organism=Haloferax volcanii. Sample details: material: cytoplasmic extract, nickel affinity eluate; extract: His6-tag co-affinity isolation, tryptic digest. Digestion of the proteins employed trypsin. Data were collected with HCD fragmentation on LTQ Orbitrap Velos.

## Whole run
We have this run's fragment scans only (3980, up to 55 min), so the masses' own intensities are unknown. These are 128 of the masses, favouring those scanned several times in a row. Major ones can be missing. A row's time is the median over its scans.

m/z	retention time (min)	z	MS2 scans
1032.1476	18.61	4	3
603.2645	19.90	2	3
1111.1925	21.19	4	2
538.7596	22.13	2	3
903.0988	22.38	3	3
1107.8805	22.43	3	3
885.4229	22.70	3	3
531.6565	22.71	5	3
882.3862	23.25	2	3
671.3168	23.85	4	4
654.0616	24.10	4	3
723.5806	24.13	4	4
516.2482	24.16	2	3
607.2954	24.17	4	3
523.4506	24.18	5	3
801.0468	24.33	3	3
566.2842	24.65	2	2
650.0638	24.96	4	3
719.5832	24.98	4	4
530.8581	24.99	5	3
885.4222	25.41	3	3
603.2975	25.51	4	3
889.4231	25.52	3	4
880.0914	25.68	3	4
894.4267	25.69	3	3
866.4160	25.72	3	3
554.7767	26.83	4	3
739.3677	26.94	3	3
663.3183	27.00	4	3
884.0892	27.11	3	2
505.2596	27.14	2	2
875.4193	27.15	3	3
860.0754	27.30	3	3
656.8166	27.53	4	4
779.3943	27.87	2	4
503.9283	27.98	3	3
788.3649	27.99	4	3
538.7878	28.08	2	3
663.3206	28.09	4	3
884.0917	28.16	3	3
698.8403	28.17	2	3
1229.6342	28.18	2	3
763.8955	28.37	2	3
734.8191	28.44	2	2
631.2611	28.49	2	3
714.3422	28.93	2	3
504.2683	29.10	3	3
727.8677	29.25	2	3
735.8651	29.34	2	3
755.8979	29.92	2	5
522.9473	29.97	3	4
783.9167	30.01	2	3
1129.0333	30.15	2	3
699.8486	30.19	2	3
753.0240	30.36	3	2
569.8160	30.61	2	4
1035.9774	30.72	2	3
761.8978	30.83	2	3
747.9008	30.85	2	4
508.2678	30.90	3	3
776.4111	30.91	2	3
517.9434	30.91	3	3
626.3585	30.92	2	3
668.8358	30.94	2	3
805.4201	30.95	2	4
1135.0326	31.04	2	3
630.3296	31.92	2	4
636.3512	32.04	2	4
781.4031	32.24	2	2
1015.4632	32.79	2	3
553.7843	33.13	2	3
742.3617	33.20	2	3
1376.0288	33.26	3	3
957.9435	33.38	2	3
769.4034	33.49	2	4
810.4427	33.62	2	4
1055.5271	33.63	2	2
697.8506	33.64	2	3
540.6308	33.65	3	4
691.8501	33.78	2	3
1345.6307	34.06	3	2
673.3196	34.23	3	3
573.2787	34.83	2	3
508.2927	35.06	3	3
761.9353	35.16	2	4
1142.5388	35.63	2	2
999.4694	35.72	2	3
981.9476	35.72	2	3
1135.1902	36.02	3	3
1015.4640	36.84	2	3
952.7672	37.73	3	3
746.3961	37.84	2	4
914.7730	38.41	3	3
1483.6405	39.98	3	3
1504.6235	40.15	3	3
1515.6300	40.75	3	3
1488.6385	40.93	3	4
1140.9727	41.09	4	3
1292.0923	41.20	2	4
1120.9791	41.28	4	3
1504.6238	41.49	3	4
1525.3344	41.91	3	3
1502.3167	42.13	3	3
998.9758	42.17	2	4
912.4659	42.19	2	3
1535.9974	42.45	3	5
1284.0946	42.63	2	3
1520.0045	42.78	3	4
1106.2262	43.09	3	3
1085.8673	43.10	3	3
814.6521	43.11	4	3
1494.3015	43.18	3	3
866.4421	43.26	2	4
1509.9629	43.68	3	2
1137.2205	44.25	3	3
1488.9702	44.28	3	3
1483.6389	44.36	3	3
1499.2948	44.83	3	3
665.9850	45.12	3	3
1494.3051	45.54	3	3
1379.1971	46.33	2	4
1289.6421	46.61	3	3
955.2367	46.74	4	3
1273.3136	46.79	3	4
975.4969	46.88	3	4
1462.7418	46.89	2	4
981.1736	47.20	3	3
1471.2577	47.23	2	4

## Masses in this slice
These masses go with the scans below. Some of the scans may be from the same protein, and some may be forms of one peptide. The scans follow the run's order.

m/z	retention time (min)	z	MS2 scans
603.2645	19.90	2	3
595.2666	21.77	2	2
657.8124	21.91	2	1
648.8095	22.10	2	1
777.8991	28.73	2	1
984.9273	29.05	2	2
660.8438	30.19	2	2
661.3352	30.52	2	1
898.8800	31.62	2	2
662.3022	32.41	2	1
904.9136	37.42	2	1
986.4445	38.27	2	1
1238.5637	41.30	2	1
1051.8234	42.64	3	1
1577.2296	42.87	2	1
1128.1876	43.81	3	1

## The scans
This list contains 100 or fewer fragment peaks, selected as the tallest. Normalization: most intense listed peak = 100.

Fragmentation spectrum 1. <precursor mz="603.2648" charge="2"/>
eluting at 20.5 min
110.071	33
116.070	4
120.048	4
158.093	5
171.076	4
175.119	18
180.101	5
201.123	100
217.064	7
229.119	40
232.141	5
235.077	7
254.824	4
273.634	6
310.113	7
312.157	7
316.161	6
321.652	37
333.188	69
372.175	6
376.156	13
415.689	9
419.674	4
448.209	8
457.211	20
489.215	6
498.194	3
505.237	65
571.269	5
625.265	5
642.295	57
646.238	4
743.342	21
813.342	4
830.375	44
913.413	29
Peak annotations: {"y1 +R": 175.12, "y2 +G": 232.14, "y3 +T": 333.19, "y5 +GD": 505.24, "y6 +H": 642.30, "y6++": 321.65, "y7 +T": 743.34, "y7++": 372.18, "y8 +S": 830.38, "y8++": 415.69, "b2 +DL": 229.12, "b3 +M[Oxidation]": 376.16, "y1-NH3": 158.09, "y3-NH3": 316.16, "y6-NH3": 625.27, "y8-NH3": 813.34, "y9-CH4SO": 913.41, "b3-CH4SO": 312.16, "a2": 201.12, "parent-CH4SO++": 571.27, "int. M[Oxidation]S-H2O": 217.06, "int. M[Oxidation]S": 235.08, "int. HGD": 310.11, "imm. H": 110.07}
Leading candidate: DLM[Oxidation]STHGDTGR (prob. 99%)

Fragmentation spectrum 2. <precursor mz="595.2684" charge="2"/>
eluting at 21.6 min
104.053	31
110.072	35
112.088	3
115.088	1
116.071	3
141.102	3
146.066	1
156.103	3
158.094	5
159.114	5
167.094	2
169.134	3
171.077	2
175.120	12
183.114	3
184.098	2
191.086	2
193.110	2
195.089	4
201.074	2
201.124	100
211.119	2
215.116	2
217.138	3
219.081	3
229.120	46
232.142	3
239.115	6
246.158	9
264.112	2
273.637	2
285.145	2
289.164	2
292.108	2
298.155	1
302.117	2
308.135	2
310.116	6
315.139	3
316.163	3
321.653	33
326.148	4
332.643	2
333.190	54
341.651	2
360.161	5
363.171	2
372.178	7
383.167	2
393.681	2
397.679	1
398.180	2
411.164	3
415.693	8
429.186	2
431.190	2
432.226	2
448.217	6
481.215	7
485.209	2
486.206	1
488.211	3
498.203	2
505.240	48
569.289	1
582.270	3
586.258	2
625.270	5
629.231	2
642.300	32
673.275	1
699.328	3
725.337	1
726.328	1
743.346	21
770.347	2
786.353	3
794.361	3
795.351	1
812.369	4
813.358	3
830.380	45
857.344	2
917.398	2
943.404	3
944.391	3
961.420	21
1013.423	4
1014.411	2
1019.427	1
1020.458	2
Compared with scan 1, this peptide measures about 15.99 Da lighter. Recurring here: scan 1's y3, y5, y6, y6++, y7, y7++, y8 and y8++. Moved by the same mass: scan 1's b3 to 360.16.
Peak annotations: {"y1 +R": 175.12, "y2 +G": 232.14, "y3 +T": 333.19, "y4 +D": 448.22, "y5 +G": 505.24, "y6 +H": 642.30, "y6++": 321.65, "y7 +T": 743.35, "y7++": 372.18, "y8 +S": 830.38, "y8++": 415.69, "y9 +M": 961.42, "y9++": 481.22, "b2 +DL": 229.12, "b3 +M": 360.16, "b8": 857.34, "y1-NH3": 158.09, "y2-NH3": 215.12, "y3-NH3": 316.16, "y4-NH3": 431.19, "y5-NH3": 488.21, "y6-NH3": 625.27, "y7-H2O": 725.34, "y7-H2O++": 363.17, "y8-H2O": 812.37, "y8-NH3": 813.36, "y9-H2O": 943.40, "y9-NH3": 944.39, "b4-H2O": 429.19, "a2": 201.12, "int. HG-CO": 167.09, "int. MS-CO": 191.09, "int. HG": 195.09, "int. TH-CO": 211.12, "int. MS": 219.08, "int. TH": 239.12, "int. STH-H2O": 308.14, "int. HGD": 310.12, "int. STH": 326.15, "int. STHG": 383.17, "int. THGD": 411.16, "imm. M": 104.05, "imm. H": 110.07, "imm. R-NH3": 112.09}
Leading candidate: DLMSTHGDTGR (prob. 99%)

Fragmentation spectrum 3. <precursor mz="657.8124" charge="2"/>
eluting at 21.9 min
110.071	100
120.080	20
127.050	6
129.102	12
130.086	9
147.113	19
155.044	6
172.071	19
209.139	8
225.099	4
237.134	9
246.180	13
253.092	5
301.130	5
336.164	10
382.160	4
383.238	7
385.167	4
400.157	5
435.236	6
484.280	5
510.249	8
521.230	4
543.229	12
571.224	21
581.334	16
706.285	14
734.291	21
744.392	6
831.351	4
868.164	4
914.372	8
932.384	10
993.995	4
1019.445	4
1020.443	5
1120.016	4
Peak annotations: {"y1 +K": 147.11, "y2 +V": 246.18, "y3 +H": 383.24, "y4 +T": 484.28, "y5 +P": 581.33, "y6 +Y": 744.39, "b2 +GN": 172.07, "b5 +FDH": 571.22, "b6 +Y": 734.29, "b7 +P": 831.35, "b8 +T": 932.38, "y1-H2O": 129.10, "y1-NH3": 130.09, "b2-NH3": 155.04, "b3-H2O": 301.13, "b8-H2O": 914.37, "a5": 543.23, "int. HV-CO": 209.14, "int. DH-CO": 225.10, "int. HV": 237.13, "int. DH": 253.09, "int. PTH": 336.16, "int. FDH": 400.16, "int. PTHV": 435.24, "imm. H": 110.07, "imm. F": 120.08}
Leading candidate: GNFDHYPTHVK (prob. 99%)

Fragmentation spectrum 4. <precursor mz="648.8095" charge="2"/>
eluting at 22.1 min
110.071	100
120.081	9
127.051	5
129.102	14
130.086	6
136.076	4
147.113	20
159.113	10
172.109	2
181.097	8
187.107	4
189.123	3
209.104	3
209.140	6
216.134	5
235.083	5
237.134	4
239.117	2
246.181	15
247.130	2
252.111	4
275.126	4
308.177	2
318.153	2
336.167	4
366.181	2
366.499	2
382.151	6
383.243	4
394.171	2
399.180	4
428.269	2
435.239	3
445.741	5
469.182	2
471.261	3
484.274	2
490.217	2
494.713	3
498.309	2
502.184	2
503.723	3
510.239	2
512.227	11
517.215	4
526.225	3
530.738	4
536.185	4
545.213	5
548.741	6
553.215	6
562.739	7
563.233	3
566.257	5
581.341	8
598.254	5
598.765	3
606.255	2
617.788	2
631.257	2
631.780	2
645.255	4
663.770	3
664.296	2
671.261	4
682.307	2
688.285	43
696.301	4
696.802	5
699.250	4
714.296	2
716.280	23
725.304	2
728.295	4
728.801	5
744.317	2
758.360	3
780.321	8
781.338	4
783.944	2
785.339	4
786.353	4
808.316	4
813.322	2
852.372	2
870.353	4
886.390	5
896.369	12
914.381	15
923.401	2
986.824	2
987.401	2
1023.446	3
Against scan 3, the neutral mass is about 18.01 Da lighter. Shared peaks include that scan's y1, y2, y3 and y5. Shifted by that mass: that scan's b5 to 553.22, b6 to 716.28, b8 to 914.38.
Peak annotations: {"y1 +K": 147.11, "y2 +V": 246.18, "y3 +H": 383.24, "y5 +PT": 581.34, "b5": 553.22, "b6 +Y": 716.28, "b8 +PT": 914.38, "b9++ +H": 526.23, "y1-H2O": 129.10, "y1-NH3": 130.09, "b5-NH3": 536.19, "b6-NH3": 699.25, "b8-H2O": 896.37, "b9-H2O++": 517.22, "a6": 688.29, "a8": 886.39, "int. HV-CO": 209.14, "int. D[Dehydrated]H": 235.08, "int. HV": 237.13, "int. PTH": 336.17, "int. FD[Dehydrated]H": 382.15, "int. PTHV": 435.24, "int. FD[Dehydrated]HY": 545.21, "imm. H": 110.07, "imm. F": 120.08, "imm. Y": 136.08}
Leading candidate: GNFD[Dehydrated]HYPTHVK (prob. 80%)

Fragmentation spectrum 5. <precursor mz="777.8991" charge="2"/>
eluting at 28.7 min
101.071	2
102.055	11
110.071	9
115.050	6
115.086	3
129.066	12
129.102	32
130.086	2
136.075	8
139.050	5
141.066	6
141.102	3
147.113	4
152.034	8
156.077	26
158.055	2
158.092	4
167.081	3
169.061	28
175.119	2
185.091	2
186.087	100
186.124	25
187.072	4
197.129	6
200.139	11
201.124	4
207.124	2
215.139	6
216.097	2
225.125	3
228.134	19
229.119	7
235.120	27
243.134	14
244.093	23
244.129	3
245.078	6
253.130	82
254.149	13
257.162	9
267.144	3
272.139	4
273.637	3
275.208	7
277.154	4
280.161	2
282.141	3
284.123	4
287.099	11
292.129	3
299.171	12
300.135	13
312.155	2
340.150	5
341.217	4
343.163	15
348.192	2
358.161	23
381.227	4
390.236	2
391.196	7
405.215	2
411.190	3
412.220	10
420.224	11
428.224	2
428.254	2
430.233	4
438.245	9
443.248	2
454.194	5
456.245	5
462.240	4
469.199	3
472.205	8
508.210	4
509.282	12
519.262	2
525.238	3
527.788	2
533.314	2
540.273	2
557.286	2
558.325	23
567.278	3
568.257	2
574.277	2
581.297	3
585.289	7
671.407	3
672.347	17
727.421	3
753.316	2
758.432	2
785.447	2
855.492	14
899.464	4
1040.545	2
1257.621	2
Peak annotations: {"y1 +H": 156.08, "y2 +P": 253.13, "y3 +K": 381.23, "y4 +G": 438.25, "y5 +A": 509.28, "y6 +Y": 672.35, "b2 +GQ": 186.09, "b3 +L": 299.17, "y2-H2O": 235.12, "b2-NH3": 169.06, "b4-NH3": 411.19, "a2": 158.09, "int. AGK": 257.16, "int. YAG": 292.13, "int. LED-H2O": 340.15, "int. LNI": 341.22, "int. DLN": 343.16, "int. IYA": 348.19, "int. LED": 358.16, "int. NIY": 391.20, "int. IYAG": 405.22, "int. YAGK": 420.22, "int. DLNI": 456.25, "int. EDLN": 472.21, "imm. Q": 101.07, "imm. E": 102.06, "imm. H": 110.07, "imm. Y": 136.08}
Leading candidate: GQLEDLNIYAGKPH (prob. 99%)

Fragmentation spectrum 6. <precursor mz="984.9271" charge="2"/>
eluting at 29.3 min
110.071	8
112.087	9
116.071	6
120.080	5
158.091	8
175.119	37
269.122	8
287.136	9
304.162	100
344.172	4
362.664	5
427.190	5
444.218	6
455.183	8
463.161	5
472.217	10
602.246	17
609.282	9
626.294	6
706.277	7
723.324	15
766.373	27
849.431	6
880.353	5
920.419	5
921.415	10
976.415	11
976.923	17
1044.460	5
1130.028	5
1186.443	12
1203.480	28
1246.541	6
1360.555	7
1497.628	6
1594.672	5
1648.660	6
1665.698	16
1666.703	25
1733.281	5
Peak annotations: {"y1 +R": 175.12, "y2 +E": 304.16, "y6": 766.37, "y8 +YD": 1044.46, "y9 +W[Oxidation]": 1246.54, "y11 +HN": 1497.63, "b4": 472.22, "b5 +H": 609.28, "b6 +N": 723.32, "b9 +W[Oxidation]YD": 1203.48, "b9++": 602.25, "b13": 1665.70, "y1-NH3": 158.09, "y2-NH3": 287.14, "b4-NH3": 455.18, "b9-NH3": 1186.44, "b13-NH3": 1648.66, "a4": 444.22, "parent-NH3++": 976.42, "imm. H": 110.07, "imm. R-NH3": 112.09, "imm. F": 120.08, "parent-NH3++ isotope": 976.92, "b13 isotope": 1666.70}
Leading candidate: RGEEHNW[Oxidation]YDLSFDER (prob. 90%)

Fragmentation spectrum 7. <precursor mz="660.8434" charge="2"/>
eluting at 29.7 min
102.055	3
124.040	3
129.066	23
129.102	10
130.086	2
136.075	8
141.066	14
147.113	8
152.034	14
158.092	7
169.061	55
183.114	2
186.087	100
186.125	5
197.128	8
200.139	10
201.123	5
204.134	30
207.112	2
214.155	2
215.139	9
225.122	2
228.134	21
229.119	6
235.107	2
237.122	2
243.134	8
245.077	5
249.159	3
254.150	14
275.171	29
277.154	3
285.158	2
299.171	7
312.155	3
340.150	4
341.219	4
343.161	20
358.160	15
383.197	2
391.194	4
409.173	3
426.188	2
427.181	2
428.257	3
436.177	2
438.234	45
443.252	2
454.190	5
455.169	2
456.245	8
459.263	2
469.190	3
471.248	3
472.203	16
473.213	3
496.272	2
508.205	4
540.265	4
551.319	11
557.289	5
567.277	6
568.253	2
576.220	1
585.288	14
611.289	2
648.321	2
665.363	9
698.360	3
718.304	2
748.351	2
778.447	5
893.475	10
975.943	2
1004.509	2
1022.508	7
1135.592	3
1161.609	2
Against scan 5, the neutral mass is about 234.11 Da lighter. Recurring here: that scan's b2 and b3. Shifted by that mass: scan 5's y3 to 147.11 (y1 here), y4 to 204.13 (y2 here), y5 to 275.17 (y3 here), y6 to 438.23 (y4 here).
Peak annotations: {"y1 +K": 147.11, "y2 +G": 204.13, "y3 +A": 275.17, "y4 +Y": 438.23, "y5 +I": 551.32, "y6 +N": 665.36, "y7 +L": 778.45, "y8 +D": 893.48, "y9 +E": 1022.51, "y10 +L": 1135.59, "b2 +GQ": 186.09, "b3 +L": 299.17, "y1-H2O": 129.10, "y1-NH3": 130.09, "y2-H2O": 186.13, "y9-H2O": 1004.51, "b2-NH3": 169.06, "a2": 158.09, "int. AG": 129.07, "int. LN-CO": 200.14, "int. DL-CO": 201.12, "int. YA-CO": 207.11, "int. LE-CO": 215.14, "int. LE-H2O": 225.12, "int. LN": 228.13, "int. DL": 229.12, "int. YA": 235.11, "int. LE": 243.13, "int. ED": 245.08, "int. IY-CO": 249.16, "int. IY": 277.15, "int. LED-H2O": 340.15, "int. LNI": 341.22, "int. DLN": 343.16, "int. LED": 358.16, "int. DLNI": 456.25, "int. LEDL": 471.25, "int. EDLN": 472.20, "imm. E": 102.06, "imm. Y": 136.08}
Leading candidate: GQLEDLNIYAGK (prob. 99%)

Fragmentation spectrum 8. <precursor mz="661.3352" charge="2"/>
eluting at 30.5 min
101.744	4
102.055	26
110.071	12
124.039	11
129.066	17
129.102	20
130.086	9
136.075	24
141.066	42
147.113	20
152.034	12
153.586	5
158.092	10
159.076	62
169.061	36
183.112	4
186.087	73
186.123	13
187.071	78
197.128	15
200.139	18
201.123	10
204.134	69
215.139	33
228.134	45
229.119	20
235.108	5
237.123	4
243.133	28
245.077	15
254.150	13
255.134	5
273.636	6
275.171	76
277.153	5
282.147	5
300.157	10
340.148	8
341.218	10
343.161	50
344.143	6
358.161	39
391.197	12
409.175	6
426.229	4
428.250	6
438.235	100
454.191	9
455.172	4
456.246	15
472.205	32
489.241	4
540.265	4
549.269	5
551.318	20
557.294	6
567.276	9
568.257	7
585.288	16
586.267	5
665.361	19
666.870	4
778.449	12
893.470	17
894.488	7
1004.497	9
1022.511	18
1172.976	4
Peak annotations: {"y1 +K": 147.11, "y2 +G": 204.13, "y3 +A": 275.17, "y4 +Y": 438.24, "y5 +I": 551.32, "y6 +N": 665.36, "y7 +L": 778.45, "y8 +D": 893.47, "y9 +E": 1022.51, "b2 +GE": 187.07, "b3 +L": 300.16, "y1-H2O": 129.10, "y1-NH3": 130.09, "y2-H2O": 186.12, "y9-H2O": 1004.50, "b2-H2O": 169.06, "b3-H2O": 282.15, "a2": 159.08, "int. AG": 129.07, "int. LN-CO": 200.14, "int. DL-CO": 201.12, "int. EL-CO": 215.14, "int. LN": 228.13, "int. DL": 229.12, "int. YA": 235.11, "int. EL": 243.13, "int. ED": 245.08, "int. IY": 277.15, "int. LED-H2O": 340.15, "int. LNI": 341.22, "int. DLN": 343.16, "int. LED": 358.16, "int. NIY": 391.20, "int. DLNI": 456.25, "int. EDLN": 472.21, "imm. E": 102.06, "imm. Y": 136.08}
Leading candidate: GELEDLNIYAGK (prob. 99%)

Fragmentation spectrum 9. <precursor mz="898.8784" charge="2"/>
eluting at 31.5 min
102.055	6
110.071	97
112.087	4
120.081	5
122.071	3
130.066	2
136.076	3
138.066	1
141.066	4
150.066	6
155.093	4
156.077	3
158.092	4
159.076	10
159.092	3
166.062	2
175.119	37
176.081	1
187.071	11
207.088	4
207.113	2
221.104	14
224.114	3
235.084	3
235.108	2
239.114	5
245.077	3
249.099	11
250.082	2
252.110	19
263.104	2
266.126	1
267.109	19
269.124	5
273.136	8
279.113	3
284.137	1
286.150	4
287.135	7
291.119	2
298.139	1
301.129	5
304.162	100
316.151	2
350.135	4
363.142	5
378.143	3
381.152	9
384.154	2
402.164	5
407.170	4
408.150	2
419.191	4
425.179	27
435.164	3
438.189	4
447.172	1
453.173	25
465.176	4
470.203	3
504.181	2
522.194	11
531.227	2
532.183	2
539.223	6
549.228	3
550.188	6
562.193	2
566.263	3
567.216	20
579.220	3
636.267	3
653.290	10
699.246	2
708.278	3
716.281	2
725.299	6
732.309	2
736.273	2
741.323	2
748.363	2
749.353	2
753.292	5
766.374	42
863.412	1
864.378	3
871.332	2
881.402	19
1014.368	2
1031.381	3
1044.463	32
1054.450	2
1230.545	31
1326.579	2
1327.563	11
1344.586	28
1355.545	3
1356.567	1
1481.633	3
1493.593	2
Relative to scan 6, this peptide measures about 172.10 Da lighter. Shared peaks include that scan's y1, y2, y6 and y8. Shifted by that mass: scan 6's b9 to 1031.38 (b8 here), b13 to 1493.59 (b12 here).
Peak annotations: {"y1 +R": 175.12, "y2 +E": 304.16, "y3 +D": 419.19, "y4 +F": 566.26, "y5 +S": 653.29, "y6 +L": 766.37, "y7 +D": 881.40, "y8 +Y": 1044.46, "y9 +W": 1230.55, "y10 +N": 1344.59, "y11 +H": 1481.63, "y11++": 741.32, "b2 +GE": 187.07, "b4 +EH": 453.17, "b5 +N": 567.22, "b6 +W": 753.29, "b8 +YD": 1031.38, "b12": 1493.59, "y1-NH3": 158.09, "y2-H2O": 286.15, "y2-NH3": 287.14, "y3-NH3": 402.16, "y4-NH3": 549.23, "y5-NH3": 636.27, "y6-H2O": 748.36, "y6-NH3": 749.35, "y7-NH3": 864.38, "y10-H2O": 1326.58, "y10-NH3": 1327.56, "b4-H2O": 435.16, "b5-NH3": 550.19, "b6-NH3": 736.27, "b8-NH3": 1014.37, "a2": 159.08, "a4": 425.18, "a5": 539.22, "a6": 725.30, "int. SF-CO": 207.11, "int. HN-CO": 224.11, "int. SF": 235.11, "int. EH-CO": 239.11, "int. DE": 245.08, "int. EH-H2O": 249.10, "int. HN": 252.11, "int. FD": 263.10, "int. EH": 267.11, "int. NW-CO": 273.14, "int. DLS-H2O": 298.14, "int. NW": 301.13, "int. DLS": 316.15, "int. SFD": 350.14, "int. EHN-H2O": 363.14, "int. EHN": 381.15, "int. HNW": 438.19, "int. WYD": 465.18, "int. NWYD": 579.22, "imm. E": 102.06, "imm. H": 110.07, "imm. R-NH3": 112.09, "imm. F": 120.08, "imm. Y": 136.08, "imm. W": 159.09}
Leading candidate: GEEHNWYDLSFDER (prob. 99%)

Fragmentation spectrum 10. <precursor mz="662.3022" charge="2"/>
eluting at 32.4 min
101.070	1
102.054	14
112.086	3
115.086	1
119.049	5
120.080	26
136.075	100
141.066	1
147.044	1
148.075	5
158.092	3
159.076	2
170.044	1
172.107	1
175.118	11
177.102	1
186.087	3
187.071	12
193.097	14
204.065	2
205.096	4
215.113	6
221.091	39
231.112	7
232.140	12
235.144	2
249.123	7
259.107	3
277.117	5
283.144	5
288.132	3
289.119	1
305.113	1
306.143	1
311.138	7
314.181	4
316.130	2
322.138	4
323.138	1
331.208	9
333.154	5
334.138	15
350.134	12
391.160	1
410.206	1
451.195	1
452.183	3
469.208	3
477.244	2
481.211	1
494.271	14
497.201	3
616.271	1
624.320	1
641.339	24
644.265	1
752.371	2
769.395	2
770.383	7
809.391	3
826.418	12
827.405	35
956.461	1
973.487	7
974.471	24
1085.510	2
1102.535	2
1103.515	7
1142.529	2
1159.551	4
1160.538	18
Peak annotations: {"y1 +R": 175.12, "y2 +G": 232.14, "y3 +V": 331.21, "y4 +Y": 494.27, "y5 +F": 641.34, "y6 +Q[Deamidated]": 770.38, "y7 +G": 827.41, "y8 +F": 974.47, "y9 +E": 1103.52, "y10 +G": 1160.54, "b2 +YG": 221.09, "b3 +E": 350.13, "b4 +F": 497.20, "y1-NH3": 158.09, "y2-NH3": 215.11, "y3-NH3": 314.18, "y4-NH3": 477.24, "y9-H2O": 1085.51, "y10-H2O": 1142.53, "a2": 193.10, "a3": 322.14, "a4": 469.21, "int. GE-CO": 159.08, "int. FG-CO": 177.10, "int. GE": 187.07, "int. FG": 205.10, "int. EF-CO": 249.12, "int. EF-H2O": 259.11, "int. EF": 277.12, "int. FY-CO": 283.14, "int. FY": 311.14, "int. GEF-H2O": 316.13, "int. GEF": 334.14, "int. GEFG": 391.16, "int. FYV": 410.21, "int. FGQ[Deamidated]F": 481.21, "imm. E": 102.05, "imm. R-NH3": 112.09, "imm. F": 120.08, "imm. Y": 136.08}
Leading candidate: YGEFGQ[Deamidated]FYVGR (prob. 98%)

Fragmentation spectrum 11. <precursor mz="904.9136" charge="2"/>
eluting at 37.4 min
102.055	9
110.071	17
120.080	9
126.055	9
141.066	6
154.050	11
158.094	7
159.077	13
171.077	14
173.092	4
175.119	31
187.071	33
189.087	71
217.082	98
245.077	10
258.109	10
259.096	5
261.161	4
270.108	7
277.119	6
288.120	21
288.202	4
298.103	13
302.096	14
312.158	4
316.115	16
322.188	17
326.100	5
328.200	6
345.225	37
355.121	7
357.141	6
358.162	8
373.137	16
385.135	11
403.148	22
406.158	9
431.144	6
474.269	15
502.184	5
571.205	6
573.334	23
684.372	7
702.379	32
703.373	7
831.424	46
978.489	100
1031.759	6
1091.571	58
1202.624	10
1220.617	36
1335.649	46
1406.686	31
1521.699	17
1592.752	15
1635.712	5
Peak annotations: {"y1 +R": 175.12, "y2 +L": 288.20, "y3 +G": 345.23, "y4 +E": 474.27, "y5 +V": 573.33, "y6 +E": 702.38, "y7 +E": 831.42, "y8 +F": 978.49, "y9 +L": 1091.57, "y10 +E": 1220.62, "y11 +D": 1335.65, "y12 +A": 1406.69, "y13 +D": 1521.70, "y14 +A": 1592.75, "b2 +SE": 217.08, "b3 +A": 288.12, "b4 +D": 403.15, "y1-NH3": 158.09, "y3-NH3": 328.20, "y6-H2O": 684.37, "y10-H2O": 1202.62, "b3-H2O": 270.11, "b4-H2O": 385.14, "b6-H2O": 571.21, "a2": 189.09, "int. AD-CO": 159.08, "int. AD": 187.07, "int. DE": 245.08, "int. ADA": 258.11, "int. LF": 261.16, "int. FE": 277.12, "int. EAD-H2O": 298.10, "int. DAD": 302.10, "int. EAD": 316.12, "int. DEL": 358.16, "int. ADAD": 373.14, "int. FEE": 406.16, "int. DADE": 431.14, "imm. E": 102.06, "imm. F": 120.08}
Leading candidate: SEADADELFEEVEGLR (prob. 99%)

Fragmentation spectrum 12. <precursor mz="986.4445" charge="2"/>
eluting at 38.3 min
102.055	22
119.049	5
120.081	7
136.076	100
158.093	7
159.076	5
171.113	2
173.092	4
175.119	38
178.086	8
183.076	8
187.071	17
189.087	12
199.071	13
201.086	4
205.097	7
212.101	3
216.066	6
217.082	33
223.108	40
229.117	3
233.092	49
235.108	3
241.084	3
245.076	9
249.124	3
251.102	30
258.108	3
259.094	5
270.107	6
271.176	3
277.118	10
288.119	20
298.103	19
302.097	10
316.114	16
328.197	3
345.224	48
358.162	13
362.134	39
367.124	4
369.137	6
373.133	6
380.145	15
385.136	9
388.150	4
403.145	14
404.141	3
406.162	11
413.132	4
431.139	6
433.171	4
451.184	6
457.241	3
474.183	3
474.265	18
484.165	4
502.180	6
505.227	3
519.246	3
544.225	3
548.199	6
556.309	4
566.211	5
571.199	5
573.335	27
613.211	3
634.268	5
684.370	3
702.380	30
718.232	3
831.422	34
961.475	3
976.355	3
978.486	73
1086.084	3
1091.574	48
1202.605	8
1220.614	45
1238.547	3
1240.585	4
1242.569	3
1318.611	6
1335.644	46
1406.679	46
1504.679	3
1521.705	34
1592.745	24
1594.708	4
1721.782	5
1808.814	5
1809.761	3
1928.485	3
Against scan 11, the neutral mass is about 163.06 Da heavier. The peaks in common include that scan's y7, y8, y9, y10, y11, y12, y13 and y14. Moved by the same mass: scan 11's b2 to 380.15 (b3 here), b3 to 451.18 (b4 here), b4 to 566.21 (b5 here).
Peak annotations: {"y1 +R": 175.12, "y3 +GL": 345.22, "y4 +E": 474.27, "y5 +V": 573.34, "y6 +E": 702.38, "y7 +E": 831.42, "y8 +F": 978.49, "y9 +L": 1091.57, "y10 +E": 1220.61, "y11 +D": 1335.64, "y12 +A": 1406.68, "y13 +D": 1521.71, "y14 +A": 1592.75, "y15 +E": 1721.78, "y16 +S": 1808.81, "b2 +YS": 251.10, "b3 +E": 380.15, "b4 +A": 451.18, "b5 +D": 566.21, "y1-NH3": 158.09, "y2-NH3": 271.18, "y3-NH3": 328.20, "y4-NH3": 457.24, "y5-NH3": 556.31, "y6-H2O": 684.37, "y10-H2O": 1202.61, "y11-NH3": 1318.61, "y13-NH3": 1504.68, "b2-H2O": 233.09, "b3-H2O": 362.13, "b4-H2O": 433.17, "b5-H2O": 548.20, "a2": 223.11, "int. AD-CO": 159.08, "int. GL": 171.11, "int. EA-CO": 173.09, "int. EA-H2O": 183.08, "int. AD": 187.07, "int. SE-CO": 189.09, "int. SE-H2O": 199.07, "int. EA": 201.09, "int. SE": 217.08, "int. EV": 229.12, "int. EE-H2O": 241.08, "int. DE": 245.08, "int. FE-CO": 249.12, "int. ADA": 258.11, "int. EE": 259.09, "int. SEA-H2O": 270.11, "int. FE": 277.12, "int. SEA": 288.12, "int. EAD-H2O": 298.10, "int. DAD": 302.10, "int. EAD": 316.11, "int. DEL": 358.16, "int. ADAD": 373.13, "int. FEE-H2O": 388.15, "int. SEAD": 403.15, "int. FEE": 406.16, "int. DADE": 431.14, "int. DELF": 505.23, "int. ELFE": 519.25, "imm. E": 102.06, "imm. F": 120.08, "imm. Y": 136.08}
Leading candidate: YSEADADELFEEVEGLR (prob. 99%)

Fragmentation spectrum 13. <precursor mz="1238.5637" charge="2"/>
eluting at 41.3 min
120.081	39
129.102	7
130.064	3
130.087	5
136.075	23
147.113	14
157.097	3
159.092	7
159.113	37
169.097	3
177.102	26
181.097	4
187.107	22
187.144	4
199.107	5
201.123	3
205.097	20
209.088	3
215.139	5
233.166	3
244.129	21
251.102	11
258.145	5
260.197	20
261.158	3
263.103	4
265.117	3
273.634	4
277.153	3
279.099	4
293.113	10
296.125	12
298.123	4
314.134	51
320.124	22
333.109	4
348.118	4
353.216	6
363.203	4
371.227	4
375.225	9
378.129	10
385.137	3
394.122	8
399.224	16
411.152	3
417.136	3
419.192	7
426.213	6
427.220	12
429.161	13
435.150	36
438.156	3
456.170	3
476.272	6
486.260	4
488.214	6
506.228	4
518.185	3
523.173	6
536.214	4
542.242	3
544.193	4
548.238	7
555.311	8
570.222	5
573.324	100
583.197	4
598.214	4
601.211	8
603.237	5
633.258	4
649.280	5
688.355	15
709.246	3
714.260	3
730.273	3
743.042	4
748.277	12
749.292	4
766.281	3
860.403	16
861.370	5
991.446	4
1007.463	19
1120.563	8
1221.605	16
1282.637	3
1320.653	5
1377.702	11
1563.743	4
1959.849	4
Peak annotations: {"y1 +K": 147.11, "y2 +I": 260.20, "y3 +D": 375.23, "y4 +T": 476.27, "y5 +P": 573.32, "y6 +D": 688.36, "y8 +GD": 860.40, "y9 +F": 1007.46, "y10 +L": 1120.56, "y11 +T": 1221.61, "y12 +V": 1320.65, "y13 +G": 1377.70, "y14 +W": 1563.74, "b2 +SV": 187.11, "b3 +G": 244.13, "b5 +FD": 506.23, "y1-H2O": 129.10, "y1-NH3": 130.09, "y5-H2O": 555.31, "b2-H2O": 169.10, "b5-H2O": 488.21, "b6-H2O": 603.24, "a2": 159.11, "int. VG": 157.10, "int. GF-CO": 177.10, "int. PT-H2O": 181.10, "int. TL-CO": 187.14, "int. PT": 199.11, "int. VT": 201.12, "int. GF": 205.10, "int. TL": 215.14, "int. LF-CO": 233.17, "int. DY-CO": 251.10, "int. GVT": 258.15, "int. LF": 261.16, "int. FD": 263.10, "int. YE-CO": 265.12, "int. DY": 279.10, "int. YE": 293.11, "int. DPT-H2O": 296.13, "int. DPT": 314.13, "int. GFD": 320.12, "int. GVTL": 371.23, "int. FDD": 378.13, "int. GDDP": 385.14, "int. DDY": 394.12, "int. VGFD": 419.19, "int. PTDI": 427.22, "int. DDPT": 429.16, "int. GFDD": 435.15, "int. YEWG": 536.21, "imm. F": 120.08, "imm. Y": 136.08, "imm. W": 159.09}
Leading candidate: SVGFDDYEWGVTLFGDDPTDIK (prob. 99%)

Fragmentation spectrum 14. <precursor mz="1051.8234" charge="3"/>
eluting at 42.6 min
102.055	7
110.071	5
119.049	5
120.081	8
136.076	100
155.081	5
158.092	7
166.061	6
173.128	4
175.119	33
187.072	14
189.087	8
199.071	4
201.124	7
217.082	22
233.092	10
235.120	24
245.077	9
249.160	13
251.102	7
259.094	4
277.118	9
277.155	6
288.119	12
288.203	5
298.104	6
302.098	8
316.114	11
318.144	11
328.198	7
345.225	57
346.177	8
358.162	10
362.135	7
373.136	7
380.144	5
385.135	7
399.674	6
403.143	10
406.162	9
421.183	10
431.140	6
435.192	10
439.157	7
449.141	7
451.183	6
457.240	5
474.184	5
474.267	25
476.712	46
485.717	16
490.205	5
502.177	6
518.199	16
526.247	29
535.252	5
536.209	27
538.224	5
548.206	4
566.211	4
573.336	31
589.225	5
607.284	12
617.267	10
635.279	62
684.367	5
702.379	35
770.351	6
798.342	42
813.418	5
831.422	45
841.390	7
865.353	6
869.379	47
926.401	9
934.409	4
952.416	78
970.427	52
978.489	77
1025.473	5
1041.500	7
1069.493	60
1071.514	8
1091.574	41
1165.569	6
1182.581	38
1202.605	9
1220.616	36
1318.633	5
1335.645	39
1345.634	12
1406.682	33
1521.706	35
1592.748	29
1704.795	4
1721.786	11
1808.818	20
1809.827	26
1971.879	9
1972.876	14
Relative to scan 12, the neutral mass is about 1181.57 Da heavier. Shared peaks include scan 12's y9, y10, y11, y12, y13, y14, y15 and y16.
Peak annotations: {"y1 +R": 175.12, "y2 +L": 288.20, "y3 +G": 345.23, "y4 +E": 474.27, "y5 +V": 573.34, "y6 +E": 702.38, "y7 +E": 831.42, "y8 +F": 978.49, "y9 +L": 1091.57, "y10 +E": 1220.62, "y11 +D": 1335.65, "y12 +A": 1406.68, "y13 +D": 1521.71, "y14 +A": 1592.75, "y15 +E": 1721.79, "y16 +S": 1808.82, "y17 +Y": 1971.88, "b2 +PH": 235.12, "b4 +GE": 421.18, "b5 +D": 536.21, "b6 +V": 635.28, "b6++": 318.14, "b7 +Y": 798.34, "b7++": 399.67, "b8 +A": 869.38, "b8++": 435.19, "b9 +T": 970.43, "b9++": 485.72, "b10 +V": 1069.49, "b10++": 535.25, "b11 +L": 1182.58, "b12 +Y": 1345.63, "y1-NH3": 158.09, "y3-NH3": 328.20, "y4-NH3": 457.24, "y6-H2O": 684.37, "y7-H2O": 813.42, "y10-H2O": 1202.61, "b5-H2O": 518.20, "b6-H2O": 617.27, "b9-H2O": 952.42, "b9-H2O++": 476.71, "b10-H2O++": 526.25, "a6": 607.28, "a7": 770.35, "a8": 841.39, "a10": 1041.50, "int. TV-CO": 173.13, "int. GE": 187.07, "int. SE-CO": 189.09, "int. SE-H2O": 199.07, "int. TV": 201.12, "int. SE": 217.08, "int. YS-H2O": 233.09, "int. ED": 245.08, "int. LY-CO": 249.16, "int. YS": 251.10, "int. EE": 259.09, "int. FE": 277.12, "int. LY": 277.16, "int. SEA": 288.12, "int. EAD-H2O": 298.10, "int. GED": 302.10, "int. EAD": 316.11, "int. DEL": 358.16, "int. YSE-H2O": 362.14, "int. ADAD": 373.14, "int. YSE": 380.14, "int. SEAD": 403.14, "int. FEE": 406.16, "int. DADE": 431.14, "int. HGED": 439.16, "int. YSEA": 451.18, "imm. E": 102.06, "imm. H": 110.07, "imm. F": 120.08, "imm. Y": 136.08, "y16 isotope": 1809.83, "y17 isotope": 1972.88}
Leading candidate: PHGEDVYATVLYSEADADELFEEVEGLR (prob. 95%)

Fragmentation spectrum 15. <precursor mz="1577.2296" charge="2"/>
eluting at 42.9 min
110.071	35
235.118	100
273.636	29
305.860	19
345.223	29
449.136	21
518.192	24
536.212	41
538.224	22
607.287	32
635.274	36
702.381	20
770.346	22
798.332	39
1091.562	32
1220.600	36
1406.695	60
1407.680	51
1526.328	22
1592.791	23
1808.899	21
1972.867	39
Same neutral mass as scan 14, at another charge and at about the same time. Shared peaks include that scan's b5, b6, b7, y3, y6, y9, y10 and y12.
Peak annotations: {"y3 +GLR": 345.22, "y6 +EVE": 702.38, "y9 +LFE": 1091.56, "y10 +E": 1220.60, "y12 +AD": 1406.70, "b2 +PH": 235.12, "b5 +GED": 536.21, "b6 +V": 635.27, "b7 +Y": 798.33, "b5-H2O": 518.19, "a7": 770.35, "imm. H": 110.07}
Leading candidate: PHGEDVYATVLYSEADADELFEEVEGLR (prob. 90%)

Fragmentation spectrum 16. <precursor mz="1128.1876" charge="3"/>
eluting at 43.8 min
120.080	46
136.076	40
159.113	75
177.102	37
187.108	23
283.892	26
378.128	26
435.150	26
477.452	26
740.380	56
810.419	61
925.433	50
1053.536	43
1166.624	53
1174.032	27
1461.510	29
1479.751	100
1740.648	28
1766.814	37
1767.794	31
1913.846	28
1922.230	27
Relative to scan 13, this peptide measures about 906.43 Da heavier. Shared peaks include that scan's b2. Shifted by that mass: that scan's y1 to 1053.54 (y8 here), y2 to 1166.62 (y9 here), y5 to 1479.75 (y12 here), y8 to 1766.81 (y15 here).
Peak annotations: {"y6": 810.42, "y8 +KD": 1053.54, "y9 +I": 1166.62, "y12 +PTD": 1479.75, "y12++": 740.38, "y15 +GDD": 1766.81, "b2 +SV": 187.11, "a2": 159.11, "int. FDD": 378.13, "int. GFDD": 435.15, "imm. F": 120.08, "imm. Y": 136.08}
Leading candidate: SVGFDDYEWGVTLFGDDPTDIKDIVYEMR (prob. 90%)

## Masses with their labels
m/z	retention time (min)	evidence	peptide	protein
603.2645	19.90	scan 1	DLM[Oxidation]STHGDTGR	Heme-binding protein (A0A8T5CGM3)
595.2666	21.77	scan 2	DLMSTHGDTGR	Heme-binding protein (A0A8T5CGM3)
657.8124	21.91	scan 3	GNFDHYPTHVK	Heme-binding protein (A0A8T5CGM3)
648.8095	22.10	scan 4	GNFD[Dehydrated]HYPTHVK (uncertain)	Heme-binding protein (A0A8T5CGM3), if the peptide is right
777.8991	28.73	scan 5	GQLEDLNIYAGKPH	Heme-binding protein (A0A8T5CGM3)
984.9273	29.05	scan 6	RGEEHNW[Oxidation]YDLSFDER	Heme-binding protein (A0A8T5CGM3)
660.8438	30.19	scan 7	GQLEDLNIYAGK	Heme-binding protein (A0A8T5CGM3)
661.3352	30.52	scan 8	GELEDLNIYAGK	Heme-binding protein (A0A8T5CGM3) (or a close relative)
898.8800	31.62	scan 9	GEEHNWYDLSFDER	Heme-binding protein (A0A8T5CGM3)
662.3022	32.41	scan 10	YGEFGQ[Deamidated]FYVGR	Heme-binding protein (A0A8T5CGM3)
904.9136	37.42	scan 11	SEADADELFEEVEGLR	Heme-binding protein (A0A8T5CGM3)
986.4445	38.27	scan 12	YSEADADELFEEVEGLR	Heme-binding protein (A0A8T5CGM3)
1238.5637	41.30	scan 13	SVGFDDYEWGVTLFGDDPTDIK	Heme-binding protein (A0A8T5CGM3)
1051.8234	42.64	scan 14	PHGEDVYATVLYSEADADELFEEVEGLR	Heme-binding protein (A0A8T5CGM3)
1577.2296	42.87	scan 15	PHGEDVYATVLYSEADADELFEEVEGLR	Heme-binding protein (A0A8T5CGM3)
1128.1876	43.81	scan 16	SVGFDDYEWGVTLFGDDPTDIKDIVYEMR	Heme-binding protein (A0A8T5CGM3)

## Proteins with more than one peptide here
- Scans 1, 2, 3, 5, 6, 7, 8, 9, 10, 11, 12, 13, 14, 15 and 16: 13 peptides of Heme-binding protein (JK351_12795, A0A8T5CGM3). These scans cover residues 157-171, 173-183, 196-224, 232-242 and 313-363 of its 501 residues. 1 of the peptides could also come from a close relative. Scan 4 may belong here too.